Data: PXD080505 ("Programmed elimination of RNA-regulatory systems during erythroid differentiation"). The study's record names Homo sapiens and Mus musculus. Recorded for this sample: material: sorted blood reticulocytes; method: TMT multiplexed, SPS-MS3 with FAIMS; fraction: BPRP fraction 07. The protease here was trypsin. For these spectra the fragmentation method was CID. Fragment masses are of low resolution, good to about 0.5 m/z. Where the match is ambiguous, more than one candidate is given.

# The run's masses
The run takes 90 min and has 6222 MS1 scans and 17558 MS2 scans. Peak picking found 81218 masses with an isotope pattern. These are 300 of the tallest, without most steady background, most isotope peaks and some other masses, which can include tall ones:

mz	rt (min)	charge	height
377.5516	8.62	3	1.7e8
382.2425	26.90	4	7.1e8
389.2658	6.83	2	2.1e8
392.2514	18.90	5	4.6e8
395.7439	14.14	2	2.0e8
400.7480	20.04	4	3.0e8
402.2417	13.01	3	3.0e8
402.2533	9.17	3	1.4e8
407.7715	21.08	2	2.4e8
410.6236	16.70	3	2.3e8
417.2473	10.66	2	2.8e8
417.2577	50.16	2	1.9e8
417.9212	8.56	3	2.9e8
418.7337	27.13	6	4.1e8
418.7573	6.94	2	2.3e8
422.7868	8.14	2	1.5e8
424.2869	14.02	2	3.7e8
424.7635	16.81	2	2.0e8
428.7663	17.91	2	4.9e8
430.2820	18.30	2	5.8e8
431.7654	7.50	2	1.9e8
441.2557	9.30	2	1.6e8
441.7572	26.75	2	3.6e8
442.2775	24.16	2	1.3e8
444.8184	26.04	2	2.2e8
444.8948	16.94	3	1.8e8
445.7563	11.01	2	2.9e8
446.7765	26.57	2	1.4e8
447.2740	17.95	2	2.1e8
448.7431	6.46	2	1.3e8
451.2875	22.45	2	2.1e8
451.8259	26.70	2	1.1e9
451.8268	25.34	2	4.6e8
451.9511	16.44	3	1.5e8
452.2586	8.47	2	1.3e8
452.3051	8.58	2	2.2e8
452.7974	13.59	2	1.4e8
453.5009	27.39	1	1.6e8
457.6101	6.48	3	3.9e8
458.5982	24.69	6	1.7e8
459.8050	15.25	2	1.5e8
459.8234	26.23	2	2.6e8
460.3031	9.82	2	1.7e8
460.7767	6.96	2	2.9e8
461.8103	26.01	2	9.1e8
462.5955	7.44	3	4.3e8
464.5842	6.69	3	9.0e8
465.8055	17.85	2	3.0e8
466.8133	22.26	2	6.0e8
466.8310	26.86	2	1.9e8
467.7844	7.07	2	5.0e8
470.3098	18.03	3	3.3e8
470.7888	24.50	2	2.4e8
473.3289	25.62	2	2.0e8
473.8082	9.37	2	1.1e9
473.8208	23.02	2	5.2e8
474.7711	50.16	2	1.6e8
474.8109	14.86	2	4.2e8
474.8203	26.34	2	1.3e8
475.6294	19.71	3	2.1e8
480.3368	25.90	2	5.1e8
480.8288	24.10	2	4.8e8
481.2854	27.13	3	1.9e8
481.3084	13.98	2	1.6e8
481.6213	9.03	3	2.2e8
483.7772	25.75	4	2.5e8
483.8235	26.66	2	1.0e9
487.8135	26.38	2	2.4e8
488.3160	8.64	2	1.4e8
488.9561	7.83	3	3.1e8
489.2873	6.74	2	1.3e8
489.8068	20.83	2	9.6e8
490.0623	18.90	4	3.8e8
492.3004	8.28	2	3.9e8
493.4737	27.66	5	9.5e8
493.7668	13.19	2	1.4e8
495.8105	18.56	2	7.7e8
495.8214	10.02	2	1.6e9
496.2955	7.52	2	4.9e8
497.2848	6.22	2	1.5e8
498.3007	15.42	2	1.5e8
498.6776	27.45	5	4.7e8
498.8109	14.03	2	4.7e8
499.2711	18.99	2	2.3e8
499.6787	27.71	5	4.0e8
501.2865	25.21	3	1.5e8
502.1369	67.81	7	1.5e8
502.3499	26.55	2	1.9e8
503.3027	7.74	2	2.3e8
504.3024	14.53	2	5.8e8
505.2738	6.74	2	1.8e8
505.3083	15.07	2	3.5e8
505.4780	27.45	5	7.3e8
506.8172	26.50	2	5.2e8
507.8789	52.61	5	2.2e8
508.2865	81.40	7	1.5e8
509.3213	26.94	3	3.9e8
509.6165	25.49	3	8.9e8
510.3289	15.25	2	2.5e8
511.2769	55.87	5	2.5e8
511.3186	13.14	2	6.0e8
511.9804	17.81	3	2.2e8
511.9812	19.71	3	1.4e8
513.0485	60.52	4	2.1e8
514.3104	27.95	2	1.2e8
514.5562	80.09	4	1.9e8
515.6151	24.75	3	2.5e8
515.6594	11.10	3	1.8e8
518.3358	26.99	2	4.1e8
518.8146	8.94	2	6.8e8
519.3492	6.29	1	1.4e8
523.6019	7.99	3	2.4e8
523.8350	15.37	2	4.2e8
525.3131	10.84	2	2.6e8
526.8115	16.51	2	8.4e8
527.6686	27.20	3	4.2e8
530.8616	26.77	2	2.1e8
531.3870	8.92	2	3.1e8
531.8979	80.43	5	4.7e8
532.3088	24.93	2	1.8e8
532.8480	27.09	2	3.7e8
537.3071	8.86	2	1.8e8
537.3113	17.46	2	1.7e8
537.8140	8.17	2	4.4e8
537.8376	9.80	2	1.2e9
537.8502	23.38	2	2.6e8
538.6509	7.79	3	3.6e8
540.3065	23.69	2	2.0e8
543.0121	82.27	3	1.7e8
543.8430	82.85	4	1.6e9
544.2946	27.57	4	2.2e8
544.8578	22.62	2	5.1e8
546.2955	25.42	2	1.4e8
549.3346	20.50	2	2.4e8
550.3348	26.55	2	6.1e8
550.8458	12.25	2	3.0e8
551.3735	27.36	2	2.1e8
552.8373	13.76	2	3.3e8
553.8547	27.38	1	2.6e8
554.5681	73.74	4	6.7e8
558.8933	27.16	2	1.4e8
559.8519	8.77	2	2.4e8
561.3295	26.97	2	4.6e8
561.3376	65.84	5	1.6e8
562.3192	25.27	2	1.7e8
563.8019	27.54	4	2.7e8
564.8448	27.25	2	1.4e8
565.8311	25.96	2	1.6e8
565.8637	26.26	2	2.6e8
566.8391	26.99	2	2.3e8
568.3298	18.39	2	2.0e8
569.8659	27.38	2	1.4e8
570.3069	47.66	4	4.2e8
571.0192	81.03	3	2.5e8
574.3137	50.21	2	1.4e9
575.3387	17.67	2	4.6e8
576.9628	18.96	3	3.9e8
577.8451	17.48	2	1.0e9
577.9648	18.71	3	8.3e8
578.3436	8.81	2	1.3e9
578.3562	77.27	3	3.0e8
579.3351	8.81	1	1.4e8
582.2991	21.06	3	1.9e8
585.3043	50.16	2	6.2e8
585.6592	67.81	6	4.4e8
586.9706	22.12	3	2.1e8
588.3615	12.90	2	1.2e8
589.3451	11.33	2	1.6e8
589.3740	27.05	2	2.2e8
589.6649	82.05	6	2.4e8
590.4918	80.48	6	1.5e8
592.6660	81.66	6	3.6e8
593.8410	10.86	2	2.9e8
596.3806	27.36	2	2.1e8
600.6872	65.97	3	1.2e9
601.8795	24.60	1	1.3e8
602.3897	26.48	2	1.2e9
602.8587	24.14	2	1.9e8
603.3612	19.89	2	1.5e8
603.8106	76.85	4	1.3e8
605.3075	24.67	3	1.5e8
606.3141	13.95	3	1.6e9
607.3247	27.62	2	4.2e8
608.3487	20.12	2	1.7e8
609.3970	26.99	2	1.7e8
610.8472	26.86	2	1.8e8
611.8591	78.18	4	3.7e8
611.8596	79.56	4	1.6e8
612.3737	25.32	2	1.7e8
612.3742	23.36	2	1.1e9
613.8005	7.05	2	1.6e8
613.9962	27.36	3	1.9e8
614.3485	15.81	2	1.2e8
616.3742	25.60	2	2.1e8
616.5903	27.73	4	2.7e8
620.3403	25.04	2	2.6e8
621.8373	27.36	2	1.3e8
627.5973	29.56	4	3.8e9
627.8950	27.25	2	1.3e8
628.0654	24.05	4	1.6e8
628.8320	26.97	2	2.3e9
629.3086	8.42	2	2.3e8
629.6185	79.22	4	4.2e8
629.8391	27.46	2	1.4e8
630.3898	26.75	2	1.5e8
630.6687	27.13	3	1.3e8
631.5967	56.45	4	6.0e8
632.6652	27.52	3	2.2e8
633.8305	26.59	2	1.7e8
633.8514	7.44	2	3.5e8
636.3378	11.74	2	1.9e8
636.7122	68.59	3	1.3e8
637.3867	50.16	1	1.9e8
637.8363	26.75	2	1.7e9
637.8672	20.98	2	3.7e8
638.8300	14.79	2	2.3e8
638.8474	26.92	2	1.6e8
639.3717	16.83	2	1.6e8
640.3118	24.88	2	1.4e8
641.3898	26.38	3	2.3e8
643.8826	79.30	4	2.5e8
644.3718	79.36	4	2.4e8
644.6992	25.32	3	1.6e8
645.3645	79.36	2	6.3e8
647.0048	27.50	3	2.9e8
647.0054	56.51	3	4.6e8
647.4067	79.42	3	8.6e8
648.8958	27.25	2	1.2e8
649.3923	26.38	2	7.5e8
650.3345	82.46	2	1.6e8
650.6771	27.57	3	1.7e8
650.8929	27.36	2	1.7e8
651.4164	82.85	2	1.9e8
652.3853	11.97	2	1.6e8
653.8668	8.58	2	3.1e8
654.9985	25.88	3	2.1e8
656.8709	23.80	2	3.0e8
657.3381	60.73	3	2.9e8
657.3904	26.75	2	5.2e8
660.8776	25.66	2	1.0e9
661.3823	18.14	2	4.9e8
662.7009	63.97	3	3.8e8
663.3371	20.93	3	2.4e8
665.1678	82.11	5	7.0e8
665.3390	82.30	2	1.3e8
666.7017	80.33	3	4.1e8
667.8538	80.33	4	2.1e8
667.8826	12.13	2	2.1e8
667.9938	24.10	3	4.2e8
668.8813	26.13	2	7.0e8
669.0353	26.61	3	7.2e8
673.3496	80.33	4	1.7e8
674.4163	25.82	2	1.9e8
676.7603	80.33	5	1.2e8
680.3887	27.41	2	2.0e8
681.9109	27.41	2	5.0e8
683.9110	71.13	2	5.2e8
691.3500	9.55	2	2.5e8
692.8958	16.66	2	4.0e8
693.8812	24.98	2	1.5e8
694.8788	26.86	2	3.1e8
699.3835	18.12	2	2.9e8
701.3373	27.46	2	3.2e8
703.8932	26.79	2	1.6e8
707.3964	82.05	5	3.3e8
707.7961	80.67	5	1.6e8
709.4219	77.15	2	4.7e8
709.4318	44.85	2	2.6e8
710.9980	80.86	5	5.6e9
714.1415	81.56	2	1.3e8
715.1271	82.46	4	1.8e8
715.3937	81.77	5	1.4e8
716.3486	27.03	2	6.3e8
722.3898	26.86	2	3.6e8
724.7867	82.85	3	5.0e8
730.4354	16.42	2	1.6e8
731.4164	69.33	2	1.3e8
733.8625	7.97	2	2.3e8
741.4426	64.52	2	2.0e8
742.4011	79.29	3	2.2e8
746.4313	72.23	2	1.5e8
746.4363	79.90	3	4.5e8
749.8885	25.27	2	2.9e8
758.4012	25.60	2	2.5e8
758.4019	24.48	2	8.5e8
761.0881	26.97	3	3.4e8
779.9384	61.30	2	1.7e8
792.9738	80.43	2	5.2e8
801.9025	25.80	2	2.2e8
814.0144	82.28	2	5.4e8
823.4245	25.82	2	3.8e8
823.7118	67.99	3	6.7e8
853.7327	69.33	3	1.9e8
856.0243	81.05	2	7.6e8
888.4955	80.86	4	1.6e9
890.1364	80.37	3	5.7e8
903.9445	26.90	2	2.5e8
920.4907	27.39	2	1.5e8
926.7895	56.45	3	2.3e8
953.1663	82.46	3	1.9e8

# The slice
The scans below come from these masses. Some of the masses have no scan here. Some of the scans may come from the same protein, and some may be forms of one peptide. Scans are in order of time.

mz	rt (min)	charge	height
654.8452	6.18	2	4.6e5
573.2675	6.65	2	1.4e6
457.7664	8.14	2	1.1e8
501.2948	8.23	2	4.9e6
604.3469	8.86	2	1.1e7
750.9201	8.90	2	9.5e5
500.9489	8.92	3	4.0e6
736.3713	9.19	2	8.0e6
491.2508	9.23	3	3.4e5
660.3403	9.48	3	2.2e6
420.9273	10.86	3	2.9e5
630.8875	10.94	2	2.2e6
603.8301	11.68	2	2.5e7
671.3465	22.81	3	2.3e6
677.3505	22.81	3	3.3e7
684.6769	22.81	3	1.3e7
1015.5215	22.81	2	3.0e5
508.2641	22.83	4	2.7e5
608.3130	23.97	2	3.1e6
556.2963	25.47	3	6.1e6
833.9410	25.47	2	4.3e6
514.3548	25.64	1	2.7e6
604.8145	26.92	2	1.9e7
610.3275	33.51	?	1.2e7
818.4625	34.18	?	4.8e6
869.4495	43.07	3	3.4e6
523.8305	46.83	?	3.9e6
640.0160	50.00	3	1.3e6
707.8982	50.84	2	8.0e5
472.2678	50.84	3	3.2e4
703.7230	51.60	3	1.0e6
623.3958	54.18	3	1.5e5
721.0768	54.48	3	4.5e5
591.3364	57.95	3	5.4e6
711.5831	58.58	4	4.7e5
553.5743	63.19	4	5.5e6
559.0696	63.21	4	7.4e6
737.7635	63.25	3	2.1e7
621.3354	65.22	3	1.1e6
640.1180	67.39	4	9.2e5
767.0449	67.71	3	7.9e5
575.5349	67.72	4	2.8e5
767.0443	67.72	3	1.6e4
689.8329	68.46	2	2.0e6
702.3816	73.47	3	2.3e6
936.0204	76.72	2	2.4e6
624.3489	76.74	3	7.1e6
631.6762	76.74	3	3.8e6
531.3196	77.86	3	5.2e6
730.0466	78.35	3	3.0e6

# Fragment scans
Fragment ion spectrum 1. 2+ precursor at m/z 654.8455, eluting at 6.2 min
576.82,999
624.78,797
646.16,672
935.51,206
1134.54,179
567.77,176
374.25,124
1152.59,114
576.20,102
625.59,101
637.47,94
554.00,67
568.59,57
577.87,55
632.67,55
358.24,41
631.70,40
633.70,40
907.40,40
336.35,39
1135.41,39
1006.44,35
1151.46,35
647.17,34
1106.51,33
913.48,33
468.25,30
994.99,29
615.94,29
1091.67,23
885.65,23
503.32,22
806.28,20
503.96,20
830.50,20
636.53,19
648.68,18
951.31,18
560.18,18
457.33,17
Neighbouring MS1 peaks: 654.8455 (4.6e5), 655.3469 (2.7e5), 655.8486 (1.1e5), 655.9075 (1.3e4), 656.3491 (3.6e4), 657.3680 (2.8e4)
Peptide candidates: no reliable match

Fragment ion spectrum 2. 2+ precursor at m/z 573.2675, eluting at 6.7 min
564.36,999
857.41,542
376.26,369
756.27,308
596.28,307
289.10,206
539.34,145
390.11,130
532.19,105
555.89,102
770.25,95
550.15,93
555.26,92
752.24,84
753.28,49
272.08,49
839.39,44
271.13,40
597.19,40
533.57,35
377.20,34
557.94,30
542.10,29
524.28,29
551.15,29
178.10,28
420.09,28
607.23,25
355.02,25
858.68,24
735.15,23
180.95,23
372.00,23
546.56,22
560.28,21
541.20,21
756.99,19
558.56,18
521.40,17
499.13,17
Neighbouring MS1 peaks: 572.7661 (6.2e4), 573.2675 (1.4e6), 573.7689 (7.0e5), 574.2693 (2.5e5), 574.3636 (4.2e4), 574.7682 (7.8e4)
Peptide candidates:
1. C[Carbamidomethyl]QTC[Carbamidomethyl]GYK[TMT6plex]	confident, 99%
Protein: Serine/threonine-protein kinase A-Raf (Araf, P04627) (or a close relative)
Marked peaks:
271.13: b_2-H2O
272.08: b_2-NH3
289.10: b_2
372.00: b_3-H2O
376.26: y_1
377.20: y_1 13C
390.11: b_3
521.40: y_2-H2O
532.19: b_4-H2O
539.34: y_2
550.15: b_4
551.15: b_4 13C
564.36: precursor-H2O²⁺
596.28: y_3
597.19: y_3 13C
607.23: b_5
752.24: b_6-H2O
756.27: y_4
770.25: b_6
839.39: y_5-H2O
857.41: y_5

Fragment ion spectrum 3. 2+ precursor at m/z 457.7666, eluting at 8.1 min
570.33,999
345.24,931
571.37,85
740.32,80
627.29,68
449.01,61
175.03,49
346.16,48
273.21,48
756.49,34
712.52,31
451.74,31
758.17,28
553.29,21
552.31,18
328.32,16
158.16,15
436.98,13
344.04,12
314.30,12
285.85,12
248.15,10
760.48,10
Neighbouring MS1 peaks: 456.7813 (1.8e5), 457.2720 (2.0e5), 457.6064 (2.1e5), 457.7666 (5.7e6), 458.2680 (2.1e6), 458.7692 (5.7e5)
Peptide candidates:
1. [TMT6plex]-DGPAGLR	tentative, 45%
2. [TMT6plex]-DGPAGIR	tentative, 45%
These differ only by I and L, which have the same mass.
Protein: Collagen alpha-1(XI) chain (Col11a1, Q61245) (or a close relative)
Marked peaks (best match):
175.03: y_1
345.24: y_3
570.33: y_6
571.37: y_6 13C
627.29: b_5
712.52: a_6
740.32: b_6

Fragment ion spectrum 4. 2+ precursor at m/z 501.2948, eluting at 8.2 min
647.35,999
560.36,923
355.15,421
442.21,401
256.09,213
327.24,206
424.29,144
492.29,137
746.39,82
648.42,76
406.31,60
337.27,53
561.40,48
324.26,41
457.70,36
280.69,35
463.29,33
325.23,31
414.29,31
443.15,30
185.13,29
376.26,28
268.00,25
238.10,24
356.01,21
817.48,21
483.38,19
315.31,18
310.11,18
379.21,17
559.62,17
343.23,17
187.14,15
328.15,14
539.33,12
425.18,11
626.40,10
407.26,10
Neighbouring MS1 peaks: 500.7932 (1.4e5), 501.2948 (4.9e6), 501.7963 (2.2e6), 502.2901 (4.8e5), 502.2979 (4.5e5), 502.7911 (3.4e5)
Peptide candidates:
1. SPAVSPSK[TMT6plex]	confident, 99%
Protein: Beta-adducin (Add2, Q9QYB8)
Marked peaks:
185.13: b_2
238.10: b_3-H2O
256.09: b_3
324.26: y_4²⁺
327.24: a_4
337.27: b_4-H2O
355.15: b_4
356.01: b_4 13C
376.26: y_1
414.29: a_5
424.29: b_5-H2O
425.18: b_5-H2O 13C
442.21: b_5
443.15: b_5 13C
457.70: y_7²⁺
463.29: y_2
492.29: precursor-H2O²⁺
560.36: y_3
561.40: y_3 13C
647.35: y_4
648.42: y_4 13C
746.39: y_5
817.48: y_6

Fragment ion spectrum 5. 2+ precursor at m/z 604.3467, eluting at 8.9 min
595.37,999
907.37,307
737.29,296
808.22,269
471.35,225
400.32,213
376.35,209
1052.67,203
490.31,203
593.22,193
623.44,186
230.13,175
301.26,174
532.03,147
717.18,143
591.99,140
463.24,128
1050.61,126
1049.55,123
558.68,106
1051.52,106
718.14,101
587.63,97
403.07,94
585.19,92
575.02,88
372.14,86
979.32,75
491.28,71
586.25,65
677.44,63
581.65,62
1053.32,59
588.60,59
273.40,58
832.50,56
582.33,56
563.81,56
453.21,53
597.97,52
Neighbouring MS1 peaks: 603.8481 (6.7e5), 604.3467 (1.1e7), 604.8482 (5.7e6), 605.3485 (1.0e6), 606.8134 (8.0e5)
Peptide candidates:
1. [TMT6plex]-AVANC[Carbamidomethyl]SK[TMT6plex]	confident, 99%
Protein: a variant or close relative of Sesquipedalian-2 (Pheta2, Q14B98)
Marked peaks:
273.40: a_1
301.26: b_1
372.14: a_2
376.35: y_1
400.32: b_2
453.21: b_3-H2O
463.24: y_2
471.35: b_3
585.19: b_4
595.37: precursor-H2O²⁺
623.44: y_3
737.29: y_4
808.22: y_5
832.50: b_6
907.37: y_6

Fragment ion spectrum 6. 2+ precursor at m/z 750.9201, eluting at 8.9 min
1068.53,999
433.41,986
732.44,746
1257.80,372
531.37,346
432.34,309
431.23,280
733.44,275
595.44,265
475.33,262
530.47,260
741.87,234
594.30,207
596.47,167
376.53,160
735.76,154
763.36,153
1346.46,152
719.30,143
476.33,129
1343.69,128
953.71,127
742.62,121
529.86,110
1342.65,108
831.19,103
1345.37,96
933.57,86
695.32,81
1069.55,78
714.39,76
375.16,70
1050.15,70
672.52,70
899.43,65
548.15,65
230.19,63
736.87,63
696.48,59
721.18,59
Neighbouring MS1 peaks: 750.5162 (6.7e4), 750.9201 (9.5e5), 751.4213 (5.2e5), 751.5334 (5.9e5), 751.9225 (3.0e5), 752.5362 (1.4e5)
Peptide candidates:
1. SRPLNAVSQDGK[TMT6plex]	confident, 99%
Protein: Y-box-binding protein 3 (Ybx3, Q9JKB3)
Marked peaks:
376.53: y_1
433.41: y_2
530.47: y_3-H2O
531.37: y_3-NH3
741.87: precursor-H2O²⁺
763.36: y_5
933.57: y_7
953.71: b_9
1068.53: b_10
1069.55: b_10 13C
1257.80: y_10

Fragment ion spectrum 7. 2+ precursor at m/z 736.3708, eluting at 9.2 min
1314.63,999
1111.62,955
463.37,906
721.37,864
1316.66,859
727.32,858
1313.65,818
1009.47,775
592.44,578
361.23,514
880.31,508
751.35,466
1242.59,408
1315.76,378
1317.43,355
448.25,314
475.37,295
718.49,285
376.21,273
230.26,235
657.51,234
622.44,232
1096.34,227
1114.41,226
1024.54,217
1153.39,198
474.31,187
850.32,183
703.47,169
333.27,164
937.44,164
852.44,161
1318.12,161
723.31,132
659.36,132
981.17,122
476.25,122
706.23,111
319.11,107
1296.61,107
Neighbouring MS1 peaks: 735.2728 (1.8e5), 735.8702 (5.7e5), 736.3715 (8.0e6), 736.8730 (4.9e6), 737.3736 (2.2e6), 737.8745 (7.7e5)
Peptide candidates:
1. [TMT6plex]-MSSSEEESK[TMT6plex]	confident, 99%
Protein: Tyrosine--tRNA ligase, cytoplasmic (Yars1, Q91WQ3)
Marked peaks:
333.27: a_1
361.23: b_1
376.21: y_1
448.25: b_2
463.37: y_2
592.44: y_3
622.44: b_4
703.47: y_4-H2O
721.37: y_4
727.32: precursor-H2O²⁺
751.35: b_5
850.32: y_5
852.44: a_6
880.31: b_6
937.44: y_6
1009.47: b_7
1024.54: y_7
1096.34: b_8
1111.62: y_8

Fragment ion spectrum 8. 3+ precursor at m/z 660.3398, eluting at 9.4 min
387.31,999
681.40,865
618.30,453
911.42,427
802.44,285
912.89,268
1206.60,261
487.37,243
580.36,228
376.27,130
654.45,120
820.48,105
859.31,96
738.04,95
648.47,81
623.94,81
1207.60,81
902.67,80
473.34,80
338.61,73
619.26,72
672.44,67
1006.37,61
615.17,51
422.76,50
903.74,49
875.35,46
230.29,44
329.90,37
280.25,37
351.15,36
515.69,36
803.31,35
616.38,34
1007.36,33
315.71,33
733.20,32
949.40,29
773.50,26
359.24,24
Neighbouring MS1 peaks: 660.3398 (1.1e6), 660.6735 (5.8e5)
Peptide candidates:
1. [TMT6plex]-K[TMT6plex]ADAEGESDLENSR	confident, 99%
Protein: Talin-1 (Tln1, P26039)
Marked peaks:
329.90: b_2²⁺
359.24: y_3-NH3
376.27: y_3
387.31: b_3²⁺
422.76: b_4²⁺
487.37: b_5²⁺ or y_4-H2O
580.36: b_7²⁺
618.30: y_5
619.26: y_5 13C
623.94: b_8²⁺
654.45: precursor-H2O³⁺
672.44: b_9-H2O²⁺
681.40: b_9²⁺
738.04: b_10²⁺
773.50: b_3
802.44: b_11²⁺ or y_7-H2O
820.48: y_7
859.31: b_12²⁺
949.40: y_8
1006.37: y_9
1007.36: y_9 13C
1206.60: y_11
1207.60: y_11 13C

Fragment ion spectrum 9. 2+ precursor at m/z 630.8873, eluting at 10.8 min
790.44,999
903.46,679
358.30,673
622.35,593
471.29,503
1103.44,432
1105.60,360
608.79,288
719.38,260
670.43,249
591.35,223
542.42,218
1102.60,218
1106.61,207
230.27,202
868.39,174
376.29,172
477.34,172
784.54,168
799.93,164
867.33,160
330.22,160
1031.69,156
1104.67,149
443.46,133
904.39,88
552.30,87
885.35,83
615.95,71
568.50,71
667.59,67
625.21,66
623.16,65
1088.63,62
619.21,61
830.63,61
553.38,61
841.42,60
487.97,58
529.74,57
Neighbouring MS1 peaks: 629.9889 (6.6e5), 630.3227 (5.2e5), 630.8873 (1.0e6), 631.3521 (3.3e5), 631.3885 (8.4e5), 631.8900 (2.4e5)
Peptide candidates:
1. [TMT6plex]-QIAQNTK[TMT6plex]	confident, 99%
Protein: E3 ubiquitin-protein ligase TRIM21 (Trim21, Q62191)
Marked peaks:
330.22: a_1
358.30: b_1 or y_1-H2O
376.29: y_1
443.46: a_2 or y_6-H2O²⁺
471.29: b_2
477.34: y_2
542.42: b_3
591.35: y_3
622.35: precursor-H2O²⁺
670.43: b_4
719.38: y_4
784.54: b_5
790.44: y_5
868.39: b_6-NH3
903.46: y_6
904.39: y_6 13C

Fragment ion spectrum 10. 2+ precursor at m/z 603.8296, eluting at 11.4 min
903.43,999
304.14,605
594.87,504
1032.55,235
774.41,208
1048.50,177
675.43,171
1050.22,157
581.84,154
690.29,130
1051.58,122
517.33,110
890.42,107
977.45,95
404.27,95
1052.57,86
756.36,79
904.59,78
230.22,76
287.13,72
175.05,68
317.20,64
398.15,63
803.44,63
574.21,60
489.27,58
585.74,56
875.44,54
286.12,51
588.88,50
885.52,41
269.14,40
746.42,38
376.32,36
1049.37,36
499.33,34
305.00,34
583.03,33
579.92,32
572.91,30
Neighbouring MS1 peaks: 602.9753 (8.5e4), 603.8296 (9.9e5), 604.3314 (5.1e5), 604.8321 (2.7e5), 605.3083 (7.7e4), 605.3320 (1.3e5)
Peptide candidates:
1. [TMT6plex]-SSIGTVEER	confident, 99%
Protein: Sesquipedalian-2 (Pheta2, Q14B98)
Marked peaks:
175.05: y_1
286.12: y_2-H2O
287.13: y_2-NH3
304.14: y_2
317.20: b_1
376.32: a_2
404.27: b_2
489.27: a_3
499.33: b_3-H2O
517.33: b_3
574.21: b_4
594.87: precursor-H2O²⁺
675.43: b_5
690.29: y_6
746.42: a_6
756.36: b_6-H2O
774.41: b_6
803.44: y_7
875.44: a_7
885.52: b_7-H2O
890.42: y_8
903.43: b_7
904.59: b_7 13C
1032.55: b_8

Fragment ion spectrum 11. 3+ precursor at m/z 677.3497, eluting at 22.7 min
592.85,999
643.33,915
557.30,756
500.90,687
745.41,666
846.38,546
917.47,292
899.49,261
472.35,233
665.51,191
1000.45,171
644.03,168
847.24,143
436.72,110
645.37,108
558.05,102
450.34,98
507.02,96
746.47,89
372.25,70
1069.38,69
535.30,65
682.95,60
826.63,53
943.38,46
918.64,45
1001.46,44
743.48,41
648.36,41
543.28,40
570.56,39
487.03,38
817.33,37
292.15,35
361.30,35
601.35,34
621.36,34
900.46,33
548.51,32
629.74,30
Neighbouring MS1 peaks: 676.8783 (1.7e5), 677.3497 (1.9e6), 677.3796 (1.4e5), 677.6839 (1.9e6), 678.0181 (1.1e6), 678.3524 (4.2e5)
Peptide candidates:
1. [TMT6plex]-AAAASAAEAGIATPGTEGER	confident, 99%
Protein: a variant or close relative of 26S proteasome non-ATPase regulatory subunit 4 (Psmd4, O35226)
Marked peaks:
361.30: y_3
372.25: b_2
436.72: b_8²⁺
472.35: b_9²⁺ or y_4-H2O
500.90: b_10²⁺
507.02: y_10-H2O²⁺
535.30: y_11-H2O²⁺
548.51: b_11-H2O²⁺
557.30: b_11²⁺
592.85: b_12²⁺
601.35: b_5
643.33: b_13²⁺
648.36: y_6
682.95: b_14-H2O²⁺
743.48: b_7
745.41: y_7
746.47: y_7 13C
826.63: b_17-H2O²⁺
846.38: y_8
847.24: y_8 13C
899.49: y_9-H2O
917.47: y_9
918.64: y_9 13C
943.38: b_9
1000.45: b_10
1001.46: b_10 13C

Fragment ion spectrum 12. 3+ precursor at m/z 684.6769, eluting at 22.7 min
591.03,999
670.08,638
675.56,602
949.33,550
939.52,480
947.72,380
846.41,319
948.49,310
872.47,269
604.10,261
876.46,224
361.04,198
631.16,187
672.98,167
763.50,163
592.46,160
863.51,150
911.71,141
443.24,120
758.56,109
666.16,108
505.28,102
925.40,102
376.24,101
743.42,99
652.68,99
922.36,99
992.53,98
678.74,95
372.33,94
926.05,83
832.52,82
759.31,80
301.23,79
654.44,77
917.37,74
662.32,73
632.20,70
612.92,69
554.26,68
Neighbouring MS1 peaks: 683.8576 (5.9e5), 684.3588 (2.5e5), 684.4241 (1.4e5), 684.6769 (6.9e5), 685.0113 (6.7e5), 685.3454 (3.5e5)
Peptide candidates: unidentified

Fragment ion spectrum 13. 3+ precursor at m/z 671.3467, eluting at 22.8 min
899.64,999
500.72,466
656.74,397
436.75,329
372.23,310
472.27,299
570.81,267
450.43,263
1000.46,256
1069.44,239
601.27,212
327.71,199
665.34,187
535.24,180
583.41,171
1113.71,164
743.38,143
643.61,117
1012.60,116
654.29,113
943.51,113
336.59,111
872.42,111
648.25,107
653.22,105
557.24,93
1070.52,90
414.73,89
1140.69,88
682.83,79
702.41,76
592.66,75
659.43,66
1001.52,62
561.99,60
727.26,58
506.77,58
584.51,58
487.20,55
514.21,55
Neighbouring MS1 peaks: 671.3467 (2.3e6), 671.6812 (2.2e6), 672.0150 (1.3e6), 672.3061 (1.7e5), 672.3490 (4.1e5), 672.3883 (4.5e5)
Peptide candidates:
1. [TMT6plex]-AAAASAAEAGIAT[Dehydrated]PGTEGER	tentative, 45%
2. [TMT6plex]-AAAASAAEAGIATPGT[Dehydrated]EGER	doubtful, 30%
3. [TMT6plex]-AAAASAAEAGIATPGTEGE[Dehydrated]R	doubtful, 5%
4. [TMT6plex]-AAAASAAEAGIATPGTE[Dehydrated]GER	doubtful, 5%
The site of the modification is ambiguous.
Protein: a variant or close relative of 26S proteasome non-ATPase regulatory subunit 4 (Psmd4, O35226), if the peptide is right
Marked peaks (best match):
372.23: b_2
414.73: y_8²⁺
436.75: b_8²⁺
450.43: y_9²⁺
472.27: y_4-H2O or b_9²⁺
500.72: b_10²⁺
506.77: y_10²⁺
514.21: b_4
535.24: y_11²⁺
557.24: b_11²⁺
561.99: y_12-H2O²⁺
570.81: y_12²⁺
592.66: b_12²⁺
601.27: b_5
648.25: y_6
654.29: b_6-H2O
665.34: precursor-H2O³⁺
682.83: b_14²⁺
702.41: b_15-H2O²⁺
727.26: y_7-H2O
743.38: b_7
872.42: b_8
943.51: b_9
1000.46: b_10
1001.52: b_10 13C
1012.60: y_10
1069.44: y_11
1070.52: y_11 13C
1113.71: b_11

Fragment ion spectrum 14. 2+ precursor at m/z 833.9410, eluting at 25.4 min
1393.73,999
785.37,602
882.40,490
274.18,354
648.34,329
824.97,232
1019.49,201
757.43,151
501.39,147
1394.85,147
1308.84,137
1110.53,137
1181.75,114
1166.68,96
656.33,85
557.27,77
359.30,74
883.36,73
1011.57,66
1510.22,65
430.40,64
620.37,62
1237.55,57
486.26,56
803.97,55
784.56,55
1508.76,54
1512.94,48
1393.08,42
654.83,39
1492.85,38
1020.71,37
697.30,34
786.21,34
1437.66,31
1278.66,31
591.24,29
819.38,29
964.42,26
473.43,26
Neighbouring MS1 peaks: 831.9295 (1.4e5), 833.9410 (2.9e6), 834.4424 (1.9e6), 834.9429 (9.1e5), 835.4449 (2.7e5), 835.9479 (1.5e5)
Peptide candidates:
1. [TMT6plex]-EAAFHPEVAPDVR	confident, 99%
Protein: Talin-1 (Tln1, P26039)
Marked peaks:
274.18: y_2
359.30: b_1
430.40: b_2
473.43: a_3
486.26: y_4
501.39: b_3
557.27: y_5
620.37: a_4
648.34: b_4
654.83: y_12²⁺
656.33: y_6
697.30: b_11²⁺
757.43: a_5
785.37: y_7 or b_5
824.97: precursor-H2O²⁺
882.40: y_8
883.36: y_8 13C
1011.57: b_7
1019.49: y_9
1110.53: b_8
1166.68: y_10
1181.75: b_9
1237.55: y_11
1278.66: b_10
1308.84: y_12
1393.73: b_11
1394.85: b_11 13C
1492.85: b_12

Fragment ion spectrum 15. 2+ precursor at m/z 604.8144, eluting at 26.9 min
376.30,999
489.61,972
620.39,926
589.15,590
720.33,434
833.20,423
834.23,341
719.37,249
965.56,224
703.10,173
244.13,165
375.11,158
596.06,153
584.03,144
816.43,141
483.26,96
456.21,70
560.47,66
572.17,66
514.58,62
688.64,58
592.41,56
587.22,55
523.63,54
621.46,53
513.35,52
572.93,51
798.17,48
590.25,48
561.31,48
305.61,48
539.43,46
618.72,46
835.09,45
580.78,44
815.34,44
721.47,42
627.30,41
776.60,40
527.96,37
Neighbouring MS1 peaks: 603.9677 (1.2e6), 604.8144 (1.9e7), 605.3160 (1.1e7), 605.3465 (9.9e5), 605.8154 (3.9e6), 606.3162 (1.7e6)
Peptide candidates:
1. NEMDVMIK[TMT6plex]	confident, 99%
Protein: Inositol monophosphatase 1 (Impa1, O55023)
Marked peaks:
244.13: b_2
375.11: b_3
376.30: y_1
483.26: y_6²⁺
489.61: y_2
572.17: b_5-NH3
589.15: b_5
590.25: b_5 13C
596.06: precursor-H2O²⁺
620.39: y_3
621.46: y_3 13C
703.10: b_6-NH3
719.37: y_4
720.33: b_6
721.47: b_6 13C
815.34: b_7-H2O
816.43: y_5-H2O or b_7-NH3
833.20: b_7
965.56: y_6

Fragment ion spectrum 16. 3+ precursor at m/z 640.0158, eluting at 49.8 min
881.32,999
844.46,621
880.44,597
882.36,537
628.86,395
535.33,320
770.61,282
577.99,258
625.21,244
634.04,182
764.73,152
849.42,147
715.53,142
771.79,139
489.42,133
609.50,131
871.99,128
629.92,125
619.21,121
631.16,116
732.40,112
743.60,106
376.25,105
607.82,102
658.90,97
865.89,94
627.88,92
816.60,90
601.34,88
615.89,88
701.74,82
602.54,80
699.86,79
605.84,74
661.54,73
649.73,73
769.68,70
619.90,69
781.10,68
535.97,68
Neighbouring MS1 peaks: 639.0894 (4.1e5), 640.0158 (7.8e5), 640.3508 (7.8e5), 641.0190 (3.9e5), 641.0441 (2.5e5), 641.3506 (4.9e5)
Peptide candidates: none found

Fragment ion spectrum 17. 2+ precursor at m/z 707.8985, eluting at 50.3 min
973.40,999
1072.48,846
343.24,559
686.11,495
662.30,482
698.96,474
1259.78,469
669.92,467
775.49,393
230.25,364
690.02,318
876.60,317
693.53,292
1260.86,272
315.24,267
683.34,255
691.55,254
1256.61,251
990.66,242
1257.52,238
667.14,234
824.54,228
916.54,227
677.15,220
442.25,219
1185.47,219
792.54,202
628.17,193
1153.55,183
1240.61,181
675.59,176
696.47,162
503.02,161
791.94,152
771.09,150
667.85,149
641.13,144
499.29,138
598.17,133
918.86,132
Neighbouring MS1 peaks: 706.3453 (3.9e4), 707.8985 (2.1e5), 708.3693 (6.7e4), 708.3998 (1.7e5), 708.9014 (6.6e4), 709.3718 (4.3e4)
Peptide candidates:
1. [TMT6plex]-LVGYITNYSR	confident, 99%
Protein: Putative glutathione-specific gamma-glutamylcyclotransferase 2 (Chac2, Q9CQG1)
Marked peaks:
315.24: a_1
343.24: b_1
442.25: b_2
499.29: b_3
662.30: b_4
698.96: precursor-H2O²⁺
775.49: b_5
876.60: b_6
916.54: y_7
973.40: y_8
990.66: b_7
1072.48: y_9
1153.55: b_8
1240.61: b_9

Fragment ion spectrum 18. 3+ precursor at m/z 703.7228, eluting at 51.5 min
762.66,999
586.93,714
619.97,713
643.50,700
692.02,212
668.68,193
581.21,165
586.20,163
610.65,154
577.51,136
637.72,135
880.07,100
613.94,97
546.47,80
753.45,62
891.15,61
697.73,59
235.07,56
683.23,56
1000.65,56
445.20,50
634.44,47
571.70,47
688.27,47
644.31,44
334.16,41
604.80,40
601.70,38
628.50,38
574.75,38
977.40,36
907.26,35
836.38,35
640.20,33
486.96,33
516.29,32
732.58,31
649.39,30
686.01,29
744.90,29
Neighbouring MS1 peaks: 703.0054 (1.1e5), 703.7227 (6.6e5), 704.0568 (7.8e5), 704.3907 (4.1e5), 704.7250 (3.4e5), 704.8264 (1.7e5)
Peptide candidates:
1. [TMT6plex]-VYWGTATTGK[TMT6plex]PHVAY	tentative, 60%
Protein: Tyrosine--tRNA ligase, cytoplasmic (Yars1, Q91WQ3), if the peptide is right
Marked peaks:
235.07: y_2-H2O
546.47: b_8-H2O²⁺
574.75: b_9-H2O²⁺
586.20: y_5
586.93: b_12³⁺
613.94: b_13-H2O³⁺
619.97: b_13³⁺
643.50: b_14³⁺
762.66: b_10²⁺
836.38: b_5
891.15: y_14²⁺
1000.65: y_7

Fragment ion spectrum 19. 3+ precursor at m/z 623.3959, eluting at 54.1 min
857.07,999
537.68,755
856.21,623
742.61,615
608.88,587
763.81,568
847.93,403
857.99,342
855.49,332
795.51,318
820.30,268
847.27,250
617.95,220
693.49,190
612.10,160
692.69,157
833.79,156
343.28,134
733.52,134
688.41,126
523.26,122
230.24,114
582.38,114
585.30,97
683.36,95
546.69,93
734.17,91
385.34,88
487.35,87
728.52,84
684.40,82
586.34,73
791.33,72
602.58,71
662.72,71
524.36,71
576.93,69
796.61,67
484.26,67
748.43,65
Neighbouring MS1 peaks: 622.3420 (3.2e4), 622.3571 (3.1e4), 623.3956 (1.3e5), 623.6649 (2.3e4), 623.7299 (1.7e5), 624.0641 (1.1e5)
Peptide candidates:
1. [TMT6plex]-LTTGNK[TMT6plex]PITVPLR	confident, 99%
Protein: Protein-glucosylgalactosylhydroxylysine glucosidase (Pgghg, Q8BP56)
Marked peaks:
343.28: b_1
385.34: y_3
484.26: y_4
537.68: b_6²⁺
585.30: y_5
602.58: b_4
662.72: y_10²⁺
688.41: a_5
733.52: b_10-H2O²⁺
742.61: b_10²⁺
763.81: y_12²⁺
791.33: b_11²⁺
795.51: y_7
796.61: y_7 13C
847.93: b_12²⁺

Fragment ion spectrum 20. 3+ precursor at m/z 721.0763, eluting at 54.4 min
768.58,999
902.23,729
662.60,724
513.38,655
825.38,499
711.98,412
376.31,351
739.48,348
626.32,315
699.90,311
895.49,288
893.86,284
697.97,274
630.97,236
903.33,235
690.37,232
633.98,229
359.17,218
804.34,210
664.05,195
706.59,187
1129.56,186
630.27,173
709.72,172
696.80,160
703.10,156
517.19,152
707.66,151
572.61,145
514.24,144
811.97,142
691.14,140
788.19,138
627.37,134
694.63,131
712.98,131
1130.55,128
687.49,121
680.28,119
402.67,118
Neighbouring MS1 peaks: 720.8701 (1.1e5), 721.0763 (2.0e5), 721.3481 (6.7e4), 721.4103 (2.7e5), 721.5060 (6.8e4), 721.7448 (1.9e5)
Peptide candidates:
1. [TMT6plex]-EPSFPDVQHGVLIHK[TMT6plex]	confident, 99%
Protein: Serine protease HTRA2, mitochondrial (Htra2, Q9JIY5)
Marked peaks:
359.17: b_1
376.31: y_1
513.38: y_2
514.24: y_2 13C
517.19: y_7²⁺
626.32: y_3
627.37: y_3 13C
630.27: y_9²⁺
633.98: b_9²⁺
662.60: b_10²⁺
690.37: b_4
711.98: b_11²⁺
739.48: y_4
768.58: b_12²⁺
825.38: b_13²⁺
895.49: y_6
902.23: y_14²⁺
1129.56: b_8
1130.55: b_8 13C

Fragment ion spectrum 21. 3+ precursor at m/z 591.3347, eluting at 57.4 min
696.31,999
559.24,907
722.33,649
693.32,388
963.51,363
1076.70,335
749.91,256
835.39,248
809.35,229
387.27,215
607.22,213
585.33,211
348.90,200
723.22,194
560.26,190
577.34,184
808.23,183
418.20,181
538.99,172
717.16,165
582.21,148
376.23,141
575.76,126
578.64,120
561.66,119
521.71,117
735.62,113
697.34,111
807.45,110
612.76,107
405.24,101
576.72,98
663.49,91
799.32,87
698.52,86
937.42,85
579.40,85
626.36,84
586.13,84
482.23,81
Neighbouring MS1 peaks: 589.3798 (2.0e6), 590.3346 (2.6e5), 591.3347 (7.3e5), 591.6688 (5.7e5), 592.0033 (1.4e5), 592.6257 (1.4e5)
Peptide candidates:
1. [TMT6plex]-ESLYLQLHGDLVR	confident, 99%
Protein: PH domain leucine-rich repeat-containing protein phosphatase 2 (Phlpp2, Q8BXA7)
Marked peaks:
348.90: y_6²⁺
387.27: y_3
405.24: y_7²⁺ or y_10³⁺
418.20: a_2
482.23: b_6²⁺
538.99: b_7²⁺
559.24: y_5 or b_3
585.33: precursor-H2O³⁺
607.22: y_10²⁺ or b_8²⁺
693.32: b_10²⁺
696.31: y_6
697.34: y_6 13C
722.33: b_4
723.22: b_4 13C
749.91: b_11²⁺
799.32: b_12²⁺
807.45: a_5
809.35: y_7
835.39: b_5
937.42: y_8
963.51: b_6
1076.70: b_7

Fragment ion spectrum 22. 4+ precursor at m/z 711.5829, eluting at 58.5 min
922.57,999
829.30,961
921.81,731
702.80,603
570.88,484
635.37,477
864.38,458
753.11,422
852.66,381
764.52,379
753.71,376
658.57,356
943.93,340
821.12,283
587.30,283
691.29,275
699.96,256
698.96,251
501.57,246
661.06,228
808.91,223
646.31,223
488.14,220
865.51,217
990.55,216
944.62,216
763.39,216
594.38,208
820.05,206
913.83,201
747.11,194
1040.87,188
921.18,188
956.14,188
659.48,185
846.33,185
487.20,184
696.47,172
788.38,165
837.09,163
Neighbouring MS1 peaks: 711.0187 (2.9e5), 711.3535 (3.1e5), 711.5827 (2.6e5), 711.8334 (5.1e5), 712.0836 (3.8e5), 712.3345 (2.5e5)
Peptide candidates: no peptide assigned

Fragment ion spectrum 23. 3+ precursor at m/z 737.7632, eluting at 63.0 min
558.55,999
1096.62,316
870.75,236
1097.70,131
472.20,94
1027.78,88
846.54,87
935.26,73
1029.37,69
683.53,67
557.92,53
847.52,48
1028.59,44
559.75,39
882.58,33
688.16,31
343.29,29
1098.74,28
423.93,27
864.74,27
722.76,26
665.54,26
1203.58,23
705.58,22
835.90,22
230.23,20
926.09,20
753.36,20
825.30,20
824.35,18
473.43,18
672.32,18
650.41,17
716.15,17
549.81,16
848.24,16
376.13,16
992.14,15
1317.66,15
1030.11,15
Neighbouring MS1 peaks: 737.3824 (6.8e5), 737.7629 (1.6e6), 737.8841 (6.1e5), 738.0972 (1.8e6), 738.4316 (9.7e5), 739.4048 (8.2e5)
Peptide candidates:
1. [TMT6plex]-LEPLAEVDLRPQSSAK[TMT6plex]	fairly confident, 90%
Protein: Tubulin-specific chaperone cofactor E-like protein (Tbcel, Q8C5W3)
Marked peaks:
343.29: b_1
423.93: y_6²⁺
472.20: b_2
558.55: y_8²⁺
665.54: y_10²⁺
683.53: b_10²⁺
753.36: b_5
846.54: y_6
847.52: y_6 13C
870.75: y_14²⁺
882.58: b_6
926.09: y_15-H2O²⁺
935.26: y_15²⁺
1096.62: b_8
1097.70: b_8 13C

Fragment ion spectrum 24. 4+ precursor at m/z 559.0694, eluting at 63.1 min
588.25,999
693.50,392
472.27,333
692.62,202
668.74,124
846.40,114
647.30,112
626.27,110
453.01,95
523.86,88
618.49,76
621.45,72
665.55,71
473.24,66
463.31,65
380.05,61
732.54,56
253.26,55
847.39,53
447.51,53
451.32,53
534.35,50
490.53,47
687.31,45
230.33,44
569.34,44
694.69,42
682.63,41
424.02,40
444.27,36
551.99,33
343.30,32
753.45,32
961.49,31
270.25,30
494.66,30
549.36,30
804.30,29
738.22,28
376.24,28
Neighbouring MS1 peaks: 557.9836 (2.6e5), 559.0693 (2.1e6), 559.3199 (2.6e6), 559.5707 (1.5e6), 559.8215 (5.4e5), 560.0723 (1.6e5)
Against scan 23, the neutral mass is about 21.98 Da heavier. Shared peaks include that scan's b_1, b_2, b_5, y_6 and y_10²⁺.
Peptide candidates:
1. [TMT6plex]-LEPLAEVDLRPQSSAK[TMT6plex] with a sodium ion in place of a proton (+21.982 Da); the site is not settled	fairly confident, 90%
Protein: Tubulin-specific chaperone cofactor E-like protein (Tbcel, Q8C5W3)
Marked peaks:
343.30: b_1
376.24: y_1
447.51: y_2
453.01: b_6²⁺
472.27: b_2
473.24: b_2 13C
534.35: y_3
569.34: b_3
588.25: y_14³⁺
621.45: y_4
665.55: y_10²⁺
682.63: b_4
753.45: b_5
846.40: y_6
847.39: y_6 13C

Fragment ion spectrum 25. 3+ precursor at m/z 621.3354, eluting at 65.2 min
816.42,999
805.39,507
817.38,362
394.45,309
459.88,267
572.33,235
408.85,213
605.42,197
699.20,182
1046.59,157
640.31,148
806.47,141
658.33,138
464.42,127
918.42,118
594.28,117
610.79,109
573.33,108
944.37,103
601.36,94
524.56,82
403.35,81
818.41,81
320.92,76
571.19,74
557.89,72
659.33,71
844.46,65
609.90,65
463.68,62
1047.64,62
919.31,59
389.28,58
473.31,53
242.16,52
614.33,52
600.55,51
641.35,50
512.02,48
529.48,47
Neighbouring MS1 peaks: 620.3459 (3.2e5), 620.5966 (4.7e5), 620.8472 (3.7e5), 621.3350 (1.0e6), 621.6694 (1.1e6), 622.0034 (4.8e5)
Peptide candidates:
1. [TMT6plex]-NVQSFLQPFPYHR	confident, 99%
Protein: Kell blood group glycoprotein homolog (Kel, Q9EQF2)
Marked peaks:
403.35: b_5²⁺
408.85: y_6²⁺
459.88: b_6²⁺
529.48: y_8²⁺
571.19: b_3
572.33: y_4 or b_8²⁺
640.31: b_4-H2O
658.33: b_4
659.33: b_4 13C
805.39: b_5
806.47: b_5 13C
816.42: y_6
817.38: y_6 13C
844.46: b_12²⁺
918.42: b_6
919.31: b_6 13C
944.37: y_7
1046.59: b_7
1047.64: b_7 13C

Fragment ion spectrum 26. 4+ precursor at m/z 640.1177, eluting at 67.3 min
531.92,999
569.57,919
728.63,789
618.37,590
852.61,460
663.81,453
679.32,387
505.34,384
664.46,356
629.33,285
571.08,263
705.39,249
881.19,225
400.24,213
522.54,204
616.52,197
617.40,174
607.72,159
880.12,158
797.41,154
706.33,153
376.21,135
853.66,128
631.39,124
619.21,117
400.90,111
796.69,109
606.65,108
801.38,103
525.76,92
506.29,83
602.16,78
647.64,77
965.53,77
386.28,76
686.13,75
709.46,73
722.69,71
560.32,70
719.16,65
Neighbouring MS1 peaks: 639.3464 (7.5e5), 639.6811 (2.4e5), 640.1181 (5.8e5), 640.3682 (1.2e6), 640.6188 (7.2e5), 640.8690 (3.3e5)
Peptide candidates:
1. [TMT6plex]-K[TMT6plex]LVPEDADEHLFSLEK[TMT6plex]	confident, 99%
Protein: Putative glutathione-specific gamma-glutamylcyclotransferase 2 (Chac2, Q9CQG1)
Marked peaks:
376.21: y_1
400.24: b_3²⁺
505.34: y_2
506.29: y_2 13C
531.92: b_10³⁺
569.57: b_11³⁺
571.08: b_6²⁺
616.52: y_8²⁺
618.37: y_3
619.21: y_3 13C
647.64: b_13³⁺
663.81: b_8²⁺
705.39: y_4
709.46: y_10²⁺
728.63: b_9²⁺
797.41: b_10²⁺
852.61: y_5
880.12: y_13²⁺
965.53: y_6

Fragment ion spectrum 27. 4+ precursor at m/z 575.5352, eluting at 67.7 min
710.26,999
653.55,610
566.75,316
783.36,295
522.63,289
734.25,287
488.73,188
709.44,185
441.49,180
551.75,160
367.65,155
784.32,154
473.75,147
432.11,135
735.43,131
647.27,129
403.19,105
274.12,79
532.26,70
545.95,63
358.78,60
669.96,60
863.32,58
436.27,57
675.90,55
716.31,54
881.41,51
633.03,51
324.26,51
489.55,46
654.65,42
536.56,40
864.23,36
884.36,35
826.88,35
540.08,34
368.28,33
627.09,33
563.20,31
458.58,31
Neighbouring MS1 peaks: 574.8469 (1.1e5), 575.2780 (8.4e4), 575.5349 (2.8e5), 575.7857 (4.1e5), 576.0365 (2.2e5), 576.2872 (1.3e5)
Peptide candidates:
1. [TMT6plex]-HNIQFSSFDIFSDEEVR	confident, 99%
Protein: Glutaredoxin-3 (Glrx3, Q9CQM9)
Marked peaks:
274.12: y_2
324.26: y_5²⁺
367.65: y_6²⁺
403.19: y_3
441.49: y_7²⁺
488.73: y_8-H2O²⁺
532.26: y_4
647.27: y_5
653.55: b_9²⁺
710.26: b_10²⁺
734.25: y_6
735.43: y_6 13C
783.36: b_11²⁺
826.88: b_12²⁺
863.32: y_7-H2O
864.23: y_7-H2O 13C
881.41: y_7
884.36: b_13²⁺

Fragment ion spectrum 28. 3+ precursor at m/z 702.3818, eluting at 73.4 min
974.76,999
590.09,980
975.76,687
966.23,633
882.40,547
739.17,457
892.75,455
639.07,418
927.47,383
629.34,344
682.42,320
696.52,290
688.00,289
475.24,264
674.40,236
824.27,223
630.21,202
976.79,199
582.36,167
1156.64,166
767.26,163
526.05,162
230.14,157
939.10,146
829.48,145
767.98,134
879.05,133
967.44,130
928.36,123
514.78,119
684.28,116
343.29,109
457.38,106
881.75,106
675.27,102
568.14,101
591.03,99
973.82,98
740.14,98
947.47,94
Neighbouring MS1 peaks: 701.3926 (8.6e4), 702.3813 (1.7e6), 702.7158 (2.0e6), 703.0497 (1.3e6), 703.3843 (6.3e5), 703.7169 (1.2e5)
Peptide candidates:
1. [TMT6plex]-IGGVQQDTILAEGLHFR with a sodium ion in place of a proton (+21.982 Da); the site is not settled	fairly confident, 90%
Protein: Prohibitin-2 (Phb2, O35129)
Marked peaks:
230.14: y_3²⁺
343.29: b_1
457.38: b_3
526.05: b_8²⁺
582.36: b_9²⁺
629.34: y_5
639.07: b_10²⁺
674.40: b_11²⁺
684.28: b_5
696.52: precursor-H2O³⁺
739.17: b_12²⁺
824.27: b_14²⁺
829.48: y_7
882.40: y_16²⁺
892.75: b_15²⁺
966.23: b_16²⁺
1156.64: y_10

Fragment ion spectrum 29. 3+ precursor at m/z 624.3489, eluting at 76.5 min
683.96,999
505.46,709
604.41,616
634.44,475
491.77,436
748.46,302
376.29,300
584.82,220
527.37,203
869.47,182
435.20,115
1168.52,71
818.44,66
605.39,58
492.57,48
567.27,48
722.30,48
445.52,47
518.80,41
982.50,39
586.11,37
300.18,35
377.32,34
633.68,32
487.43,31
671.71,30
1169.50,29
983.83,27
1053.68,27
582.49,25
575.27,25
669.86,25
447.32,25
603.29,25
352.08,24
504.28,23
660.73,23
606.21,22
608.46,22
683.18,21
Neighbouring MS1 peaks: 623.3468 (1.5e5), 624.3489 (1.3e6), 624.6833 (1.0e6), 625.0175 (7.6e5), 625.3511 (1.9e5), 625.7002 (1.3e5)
Peptide candidates:
1. [TMT6plex]-SQYNFIADVVEK[TMT6plex]	confident, 99%
Protein: Serine protease HTRA2, mitochondrial (Htra2, Q9JIY5)
Marked peaks:
376.29: y_1
377.32: y_1 13C
435.20: b_5²⁺
487.43: y_2-H2O
491.77: b_6²⁺
505.46: y_2
527.37: b_7²⁺
575.27: y_8²⁺
584.82: b_8²⁺
604.41: y_3
605.39: y_3 13C
608.46: b_3
634.44: b_9²⁺
683.96: b_10²⁺
722.30: b_4
748.46: b_11²⁺
818.44: y_5
869.47: b_5
982.50: b_6
1053.68: b_7
1168.52: b_8
1169.50: b_8 13C

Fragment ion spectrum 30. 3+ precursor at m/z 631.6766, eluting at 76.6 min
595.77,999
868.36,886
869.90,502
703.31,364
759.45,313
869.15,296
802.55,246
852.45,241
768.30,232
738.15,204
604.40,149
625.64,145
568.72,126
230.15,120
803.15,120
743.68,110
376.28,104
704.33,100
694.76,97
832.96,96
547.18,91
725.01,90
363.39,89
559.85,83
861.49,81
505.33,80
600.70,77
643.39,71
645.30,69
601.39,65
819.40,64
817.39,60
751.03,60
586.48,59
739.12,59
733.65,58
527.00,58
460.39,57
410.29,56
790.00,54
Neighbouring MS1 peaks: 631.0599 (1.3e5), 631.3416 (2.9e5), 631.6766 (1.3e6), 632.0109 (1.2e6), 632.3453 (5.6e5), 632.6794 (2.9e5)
Relative to scan 29, the neutral mass is about 21.98 Da heavier. Shared peaks include scan 29's y_1, y_2 and y_3. Moved by the same mass, divided by the ion's charge: that scan's b_8²⁺ to 595.77, b_9²⁺ to 645.30, b_10²⁺ to 694.76, b_11²⁺ to 759.45.
Peptide candidates:
1. [TMT6plex]-SQYNFIADVVEK[TMT6plex], carrying a sodium ion in place of a proton (+21.982 Da) at an undetermined site	fairly confident, 90%
Protein: Serine protease HTRA2, mitochondrial (Htra2, Q9JIY5)
Marked peaks:
376.28: y_1
505.33: y_2
595.77: b_8²⁺
604.40: y_3
625.64: precursor-H2O³⁺
643.39: y_9²⁺
645.30: b_9²⁺
694.76: b_10²⁺
703.31: y_4
725.01: y_10²⁺
759.45: b_11²⁺
852.45: b_5-NH3

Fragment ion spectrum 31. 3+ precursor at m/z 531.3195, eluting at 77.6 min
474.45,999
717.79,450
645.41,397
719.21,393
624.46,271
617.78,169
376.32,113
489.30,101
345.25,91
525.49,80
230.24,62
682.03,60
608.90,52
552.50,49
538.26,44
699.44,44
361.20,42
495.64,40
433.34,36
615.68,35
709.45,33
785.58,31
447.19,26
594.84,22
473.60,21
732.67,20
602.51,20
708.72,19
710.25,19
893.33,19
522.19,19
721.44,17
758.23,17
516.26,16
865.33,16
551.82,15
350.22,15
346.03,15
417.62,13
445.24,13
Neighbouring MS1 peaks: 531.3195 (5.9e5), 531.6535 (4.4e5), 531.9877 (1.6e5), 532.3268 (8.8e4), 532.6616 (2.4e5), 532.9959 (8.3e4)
Peptide candidates: no reliable match

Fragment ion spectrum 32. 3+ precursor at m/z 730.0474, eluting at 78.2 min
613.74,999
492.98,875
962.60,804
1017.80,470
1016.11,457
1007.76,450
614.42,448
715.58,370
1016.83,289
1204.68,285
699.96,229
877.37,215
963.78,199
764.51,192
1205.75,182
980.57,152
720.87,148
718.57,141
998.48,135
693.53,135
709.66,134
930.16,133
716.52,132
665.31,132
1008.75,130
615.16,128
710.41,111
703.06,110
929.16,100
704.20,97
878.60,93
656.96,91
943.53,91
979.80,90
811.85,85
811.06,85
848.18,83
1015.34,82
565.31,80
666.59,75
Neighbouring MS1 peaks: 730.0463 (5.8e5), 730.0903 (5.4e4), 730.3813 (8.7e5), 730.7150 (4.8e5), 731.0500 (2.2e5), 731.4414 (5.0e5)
Peptide candidates:
1. [TMT6plex]-TYGNVLVLDGVIQC[Carbamidomethyl]TER with a sodium ion in place of a proton (+21.982 Da); the site is not settled	fairly confident, 90%
Protein: Spermidine synthase (Srm, Q64674)
Marked peaks:
565.31: y_4
613.74: b_9²⁺
665.31: b_4
693.53: y_5
764.51: b_5
848.18: y_15²⁺
962.60: y_8
963.78: y_8 13C
1007.76: b_16²⁺

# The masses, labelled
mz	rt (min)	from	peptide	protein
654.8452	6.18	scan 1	unknown	-
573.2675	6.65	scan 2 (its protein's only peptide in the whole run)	C[Carbamidomethyl]QTC[Carbamidomethyl]GYK[TMT6plex]	Araf (or a close relative) (rests on one peptide)
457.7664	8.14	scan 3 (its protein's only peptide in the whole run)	[TMT6plex]-DGPAGLR (I or L uncertain)	Col11a1 (or a close relative) (rests on one peptide)
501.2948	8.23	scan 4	SPAVSPSK[TMT6plex]	Add2
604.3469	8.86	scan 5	[TMT6plex]-AVANC[Carbamidomethyl]SK[TMT6plex]	a variant or close relative of Pheta2
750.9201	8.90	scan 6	SRPLNAVSQDGK[TMT6plex]	Ybx3
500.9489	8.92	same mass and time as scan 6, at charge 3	SRPLNAVSQDGK[TMT6plex]	Ybx3
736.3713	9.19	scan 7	[TMT6plex]-MSSSEEESK[TMT6plex]	Yars1
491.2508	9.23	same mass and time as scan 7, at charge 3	[TMT6plex]-MSSSEEESK[TMT6plex]	Yars1
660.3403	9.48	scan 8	[TMT6plex]-K[TMT6plex]ADAEGESDLENSR	Tln1
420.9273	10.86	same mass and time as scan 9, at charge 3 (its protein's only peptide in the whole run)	[TMT6plex]-QIAQNTK[TMT6plex]	Trim21 (rests on one peptide)
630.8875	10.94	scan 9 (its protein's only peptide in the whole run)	[TMT6plex]-QIAQNTK[TMT6plex]	Trim21 (rests on one peptide)
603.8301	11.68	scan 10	[TMT6plex]-SSIGTVEER	Pheta2
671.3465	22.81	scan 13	[TMT6plex]-AAAASAAEAGIAT[Dehydrated]PGTEGER (only a guess)	a variant or close relative of Psmd4, if the peptide is right
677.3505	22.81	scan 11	[TMT6plex]-AAAASAAEAGIATPGTEGER	a variant or close relative of Psmd4
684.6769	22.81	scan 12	unknown	-
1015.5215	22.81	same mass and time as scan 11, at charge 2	[TMT6plex]-AAAASAAEAGIATPGTEGER	a variant or close relative of Psmd4
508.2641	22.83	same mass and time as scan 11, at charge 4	[TMT6plex]-AAAASAAEAGIATPGTEGER	a variant or close relative of Psmd4
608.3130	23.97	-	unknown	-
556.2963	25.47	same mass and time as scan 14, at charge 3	[TMT6plex]-EAAFHPEVAPDVR	Tln1
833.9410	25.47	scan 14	[TMT6plex]-EAAFHPEVAPDVR	Tln1
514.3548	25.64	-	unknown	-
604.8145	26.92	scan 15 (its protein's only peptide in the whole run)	NEMDVMIK[TMT6plex]	Impa1 (rests on one peptide)
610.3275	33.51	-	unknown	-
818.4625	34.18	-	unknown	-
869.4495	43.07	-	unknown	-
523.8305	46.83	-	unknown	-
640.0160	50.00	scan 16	unknown	-
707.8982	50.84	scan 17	[TMT6plex]-LVGYITNYSR	Chac2
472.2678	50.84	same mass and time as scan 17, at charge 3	[TMT6plex]-LVGYITNYSR	Chac2
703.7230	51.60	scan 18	[TMT6plex]-VYWGTATTGK[TMT6plex]PHVAY (uncertain)	Yars1, if the peptide is right
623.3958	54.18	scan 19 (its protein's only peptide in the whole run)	[TMT6plex]-LTTGNK[TMT6plex]PITVPLR	Pgghg (rests on one peptide)
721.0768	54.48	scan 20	[TMT6plex]-EPSFPDVQHGVLIHK[TMT6plex]	Htra2
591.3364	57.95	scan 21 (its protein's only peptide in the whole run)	[TMT6plex]-ESLYLQLHGDLVR	Phlpp2 (rests on one peptide)
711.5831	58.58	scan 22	unknown	-
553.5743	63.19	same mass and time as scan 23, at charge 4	[TMT6plex]-LEPLAEVDLRPQSSAK[TMT6plex]	Tbcel
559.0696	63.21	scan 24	[TMT6plex]-LEPLAEVDLRPQSSAK[TMT6plex] and a sodium ion in place of a proton (+21.982 Da), position not fixed by the fragments	Tbcel
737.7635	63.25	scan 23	[TMT6plex]-LEPLAEVDLRPQSSAK[TMT6plex]	Tbcel
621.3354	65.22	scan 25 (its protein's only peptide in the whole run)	[TMT6plex]-NVQSFLQPFPYHR	Kel (rests on one peptide)
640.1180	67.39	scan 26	[TMT6plex]-K[TMT6plex]LVPEDADEHLFSLEK[TMT6plex]	Chac2
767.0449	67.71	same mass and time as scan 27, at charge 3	[TMT6plex]-HNIQFSSFDIFSDEEVR	Glrx3
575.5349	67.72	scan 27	[TMT6plex]-HNIQFSSFDIFSDEEVR	Glrx3
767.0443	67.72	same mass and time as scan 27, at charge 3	[TMT6plex]-HNIQFSSFDIFSDEEVR	Glrx3
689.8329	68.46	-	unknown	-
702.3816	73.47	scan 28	[TMT6plex]-IGGVQQDTILAEGLHFR with a sodium ion in place of a proton (+21.982 Da) (unlocalised)	Phb2
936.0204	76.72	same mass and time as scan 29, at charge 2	[TMT6plex]-SQYNFIADVVEK[TMT6plex]	Htra2
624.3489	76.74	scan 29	[TMT6plex]-SQYNFIADVVEK[TMT6plex]	Htra2
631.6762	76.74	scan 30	[TMT6plex]-SQYNFIADVVEK[TMT6plex] with a sodium ion in place of a proton (+21.982 Da) (unlocalised)	Htra2
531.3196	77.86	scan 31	unknown	-
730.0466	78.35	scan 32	[TMT6plex]-TYGNVLVLDGVIQC[Carbamidomethyl]TER with a sodium ion in place of a proton (+21.982 Da) (unlocalised)	Srm

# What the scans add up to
- Scans 5 and 10: 2 peptides of Sesquipedalian-2 (Pheta2, Q14B98) or of its close relatives.
- Scans 8 and 14: 2 peptides of Talin-1 (Tln1, P26039). These scans cover residues 841-854 and 2221-2233 of its 2541 residues.
- Scans 17 and 26: 2 peptides of Putative glutathione-specific gamma-glutamylcyclotransferase 2 (Chac2, Q9CQG1). These scans cover residues 21-30 and 154-169 of its 178 residues.
- Scans 20, 29 and 30: 2 peptides of Serine protease HTRA2, mitochondrial (Htra2, Q9JIY5). These scans cover residues 145-156 and 381-395 of its 458 residues.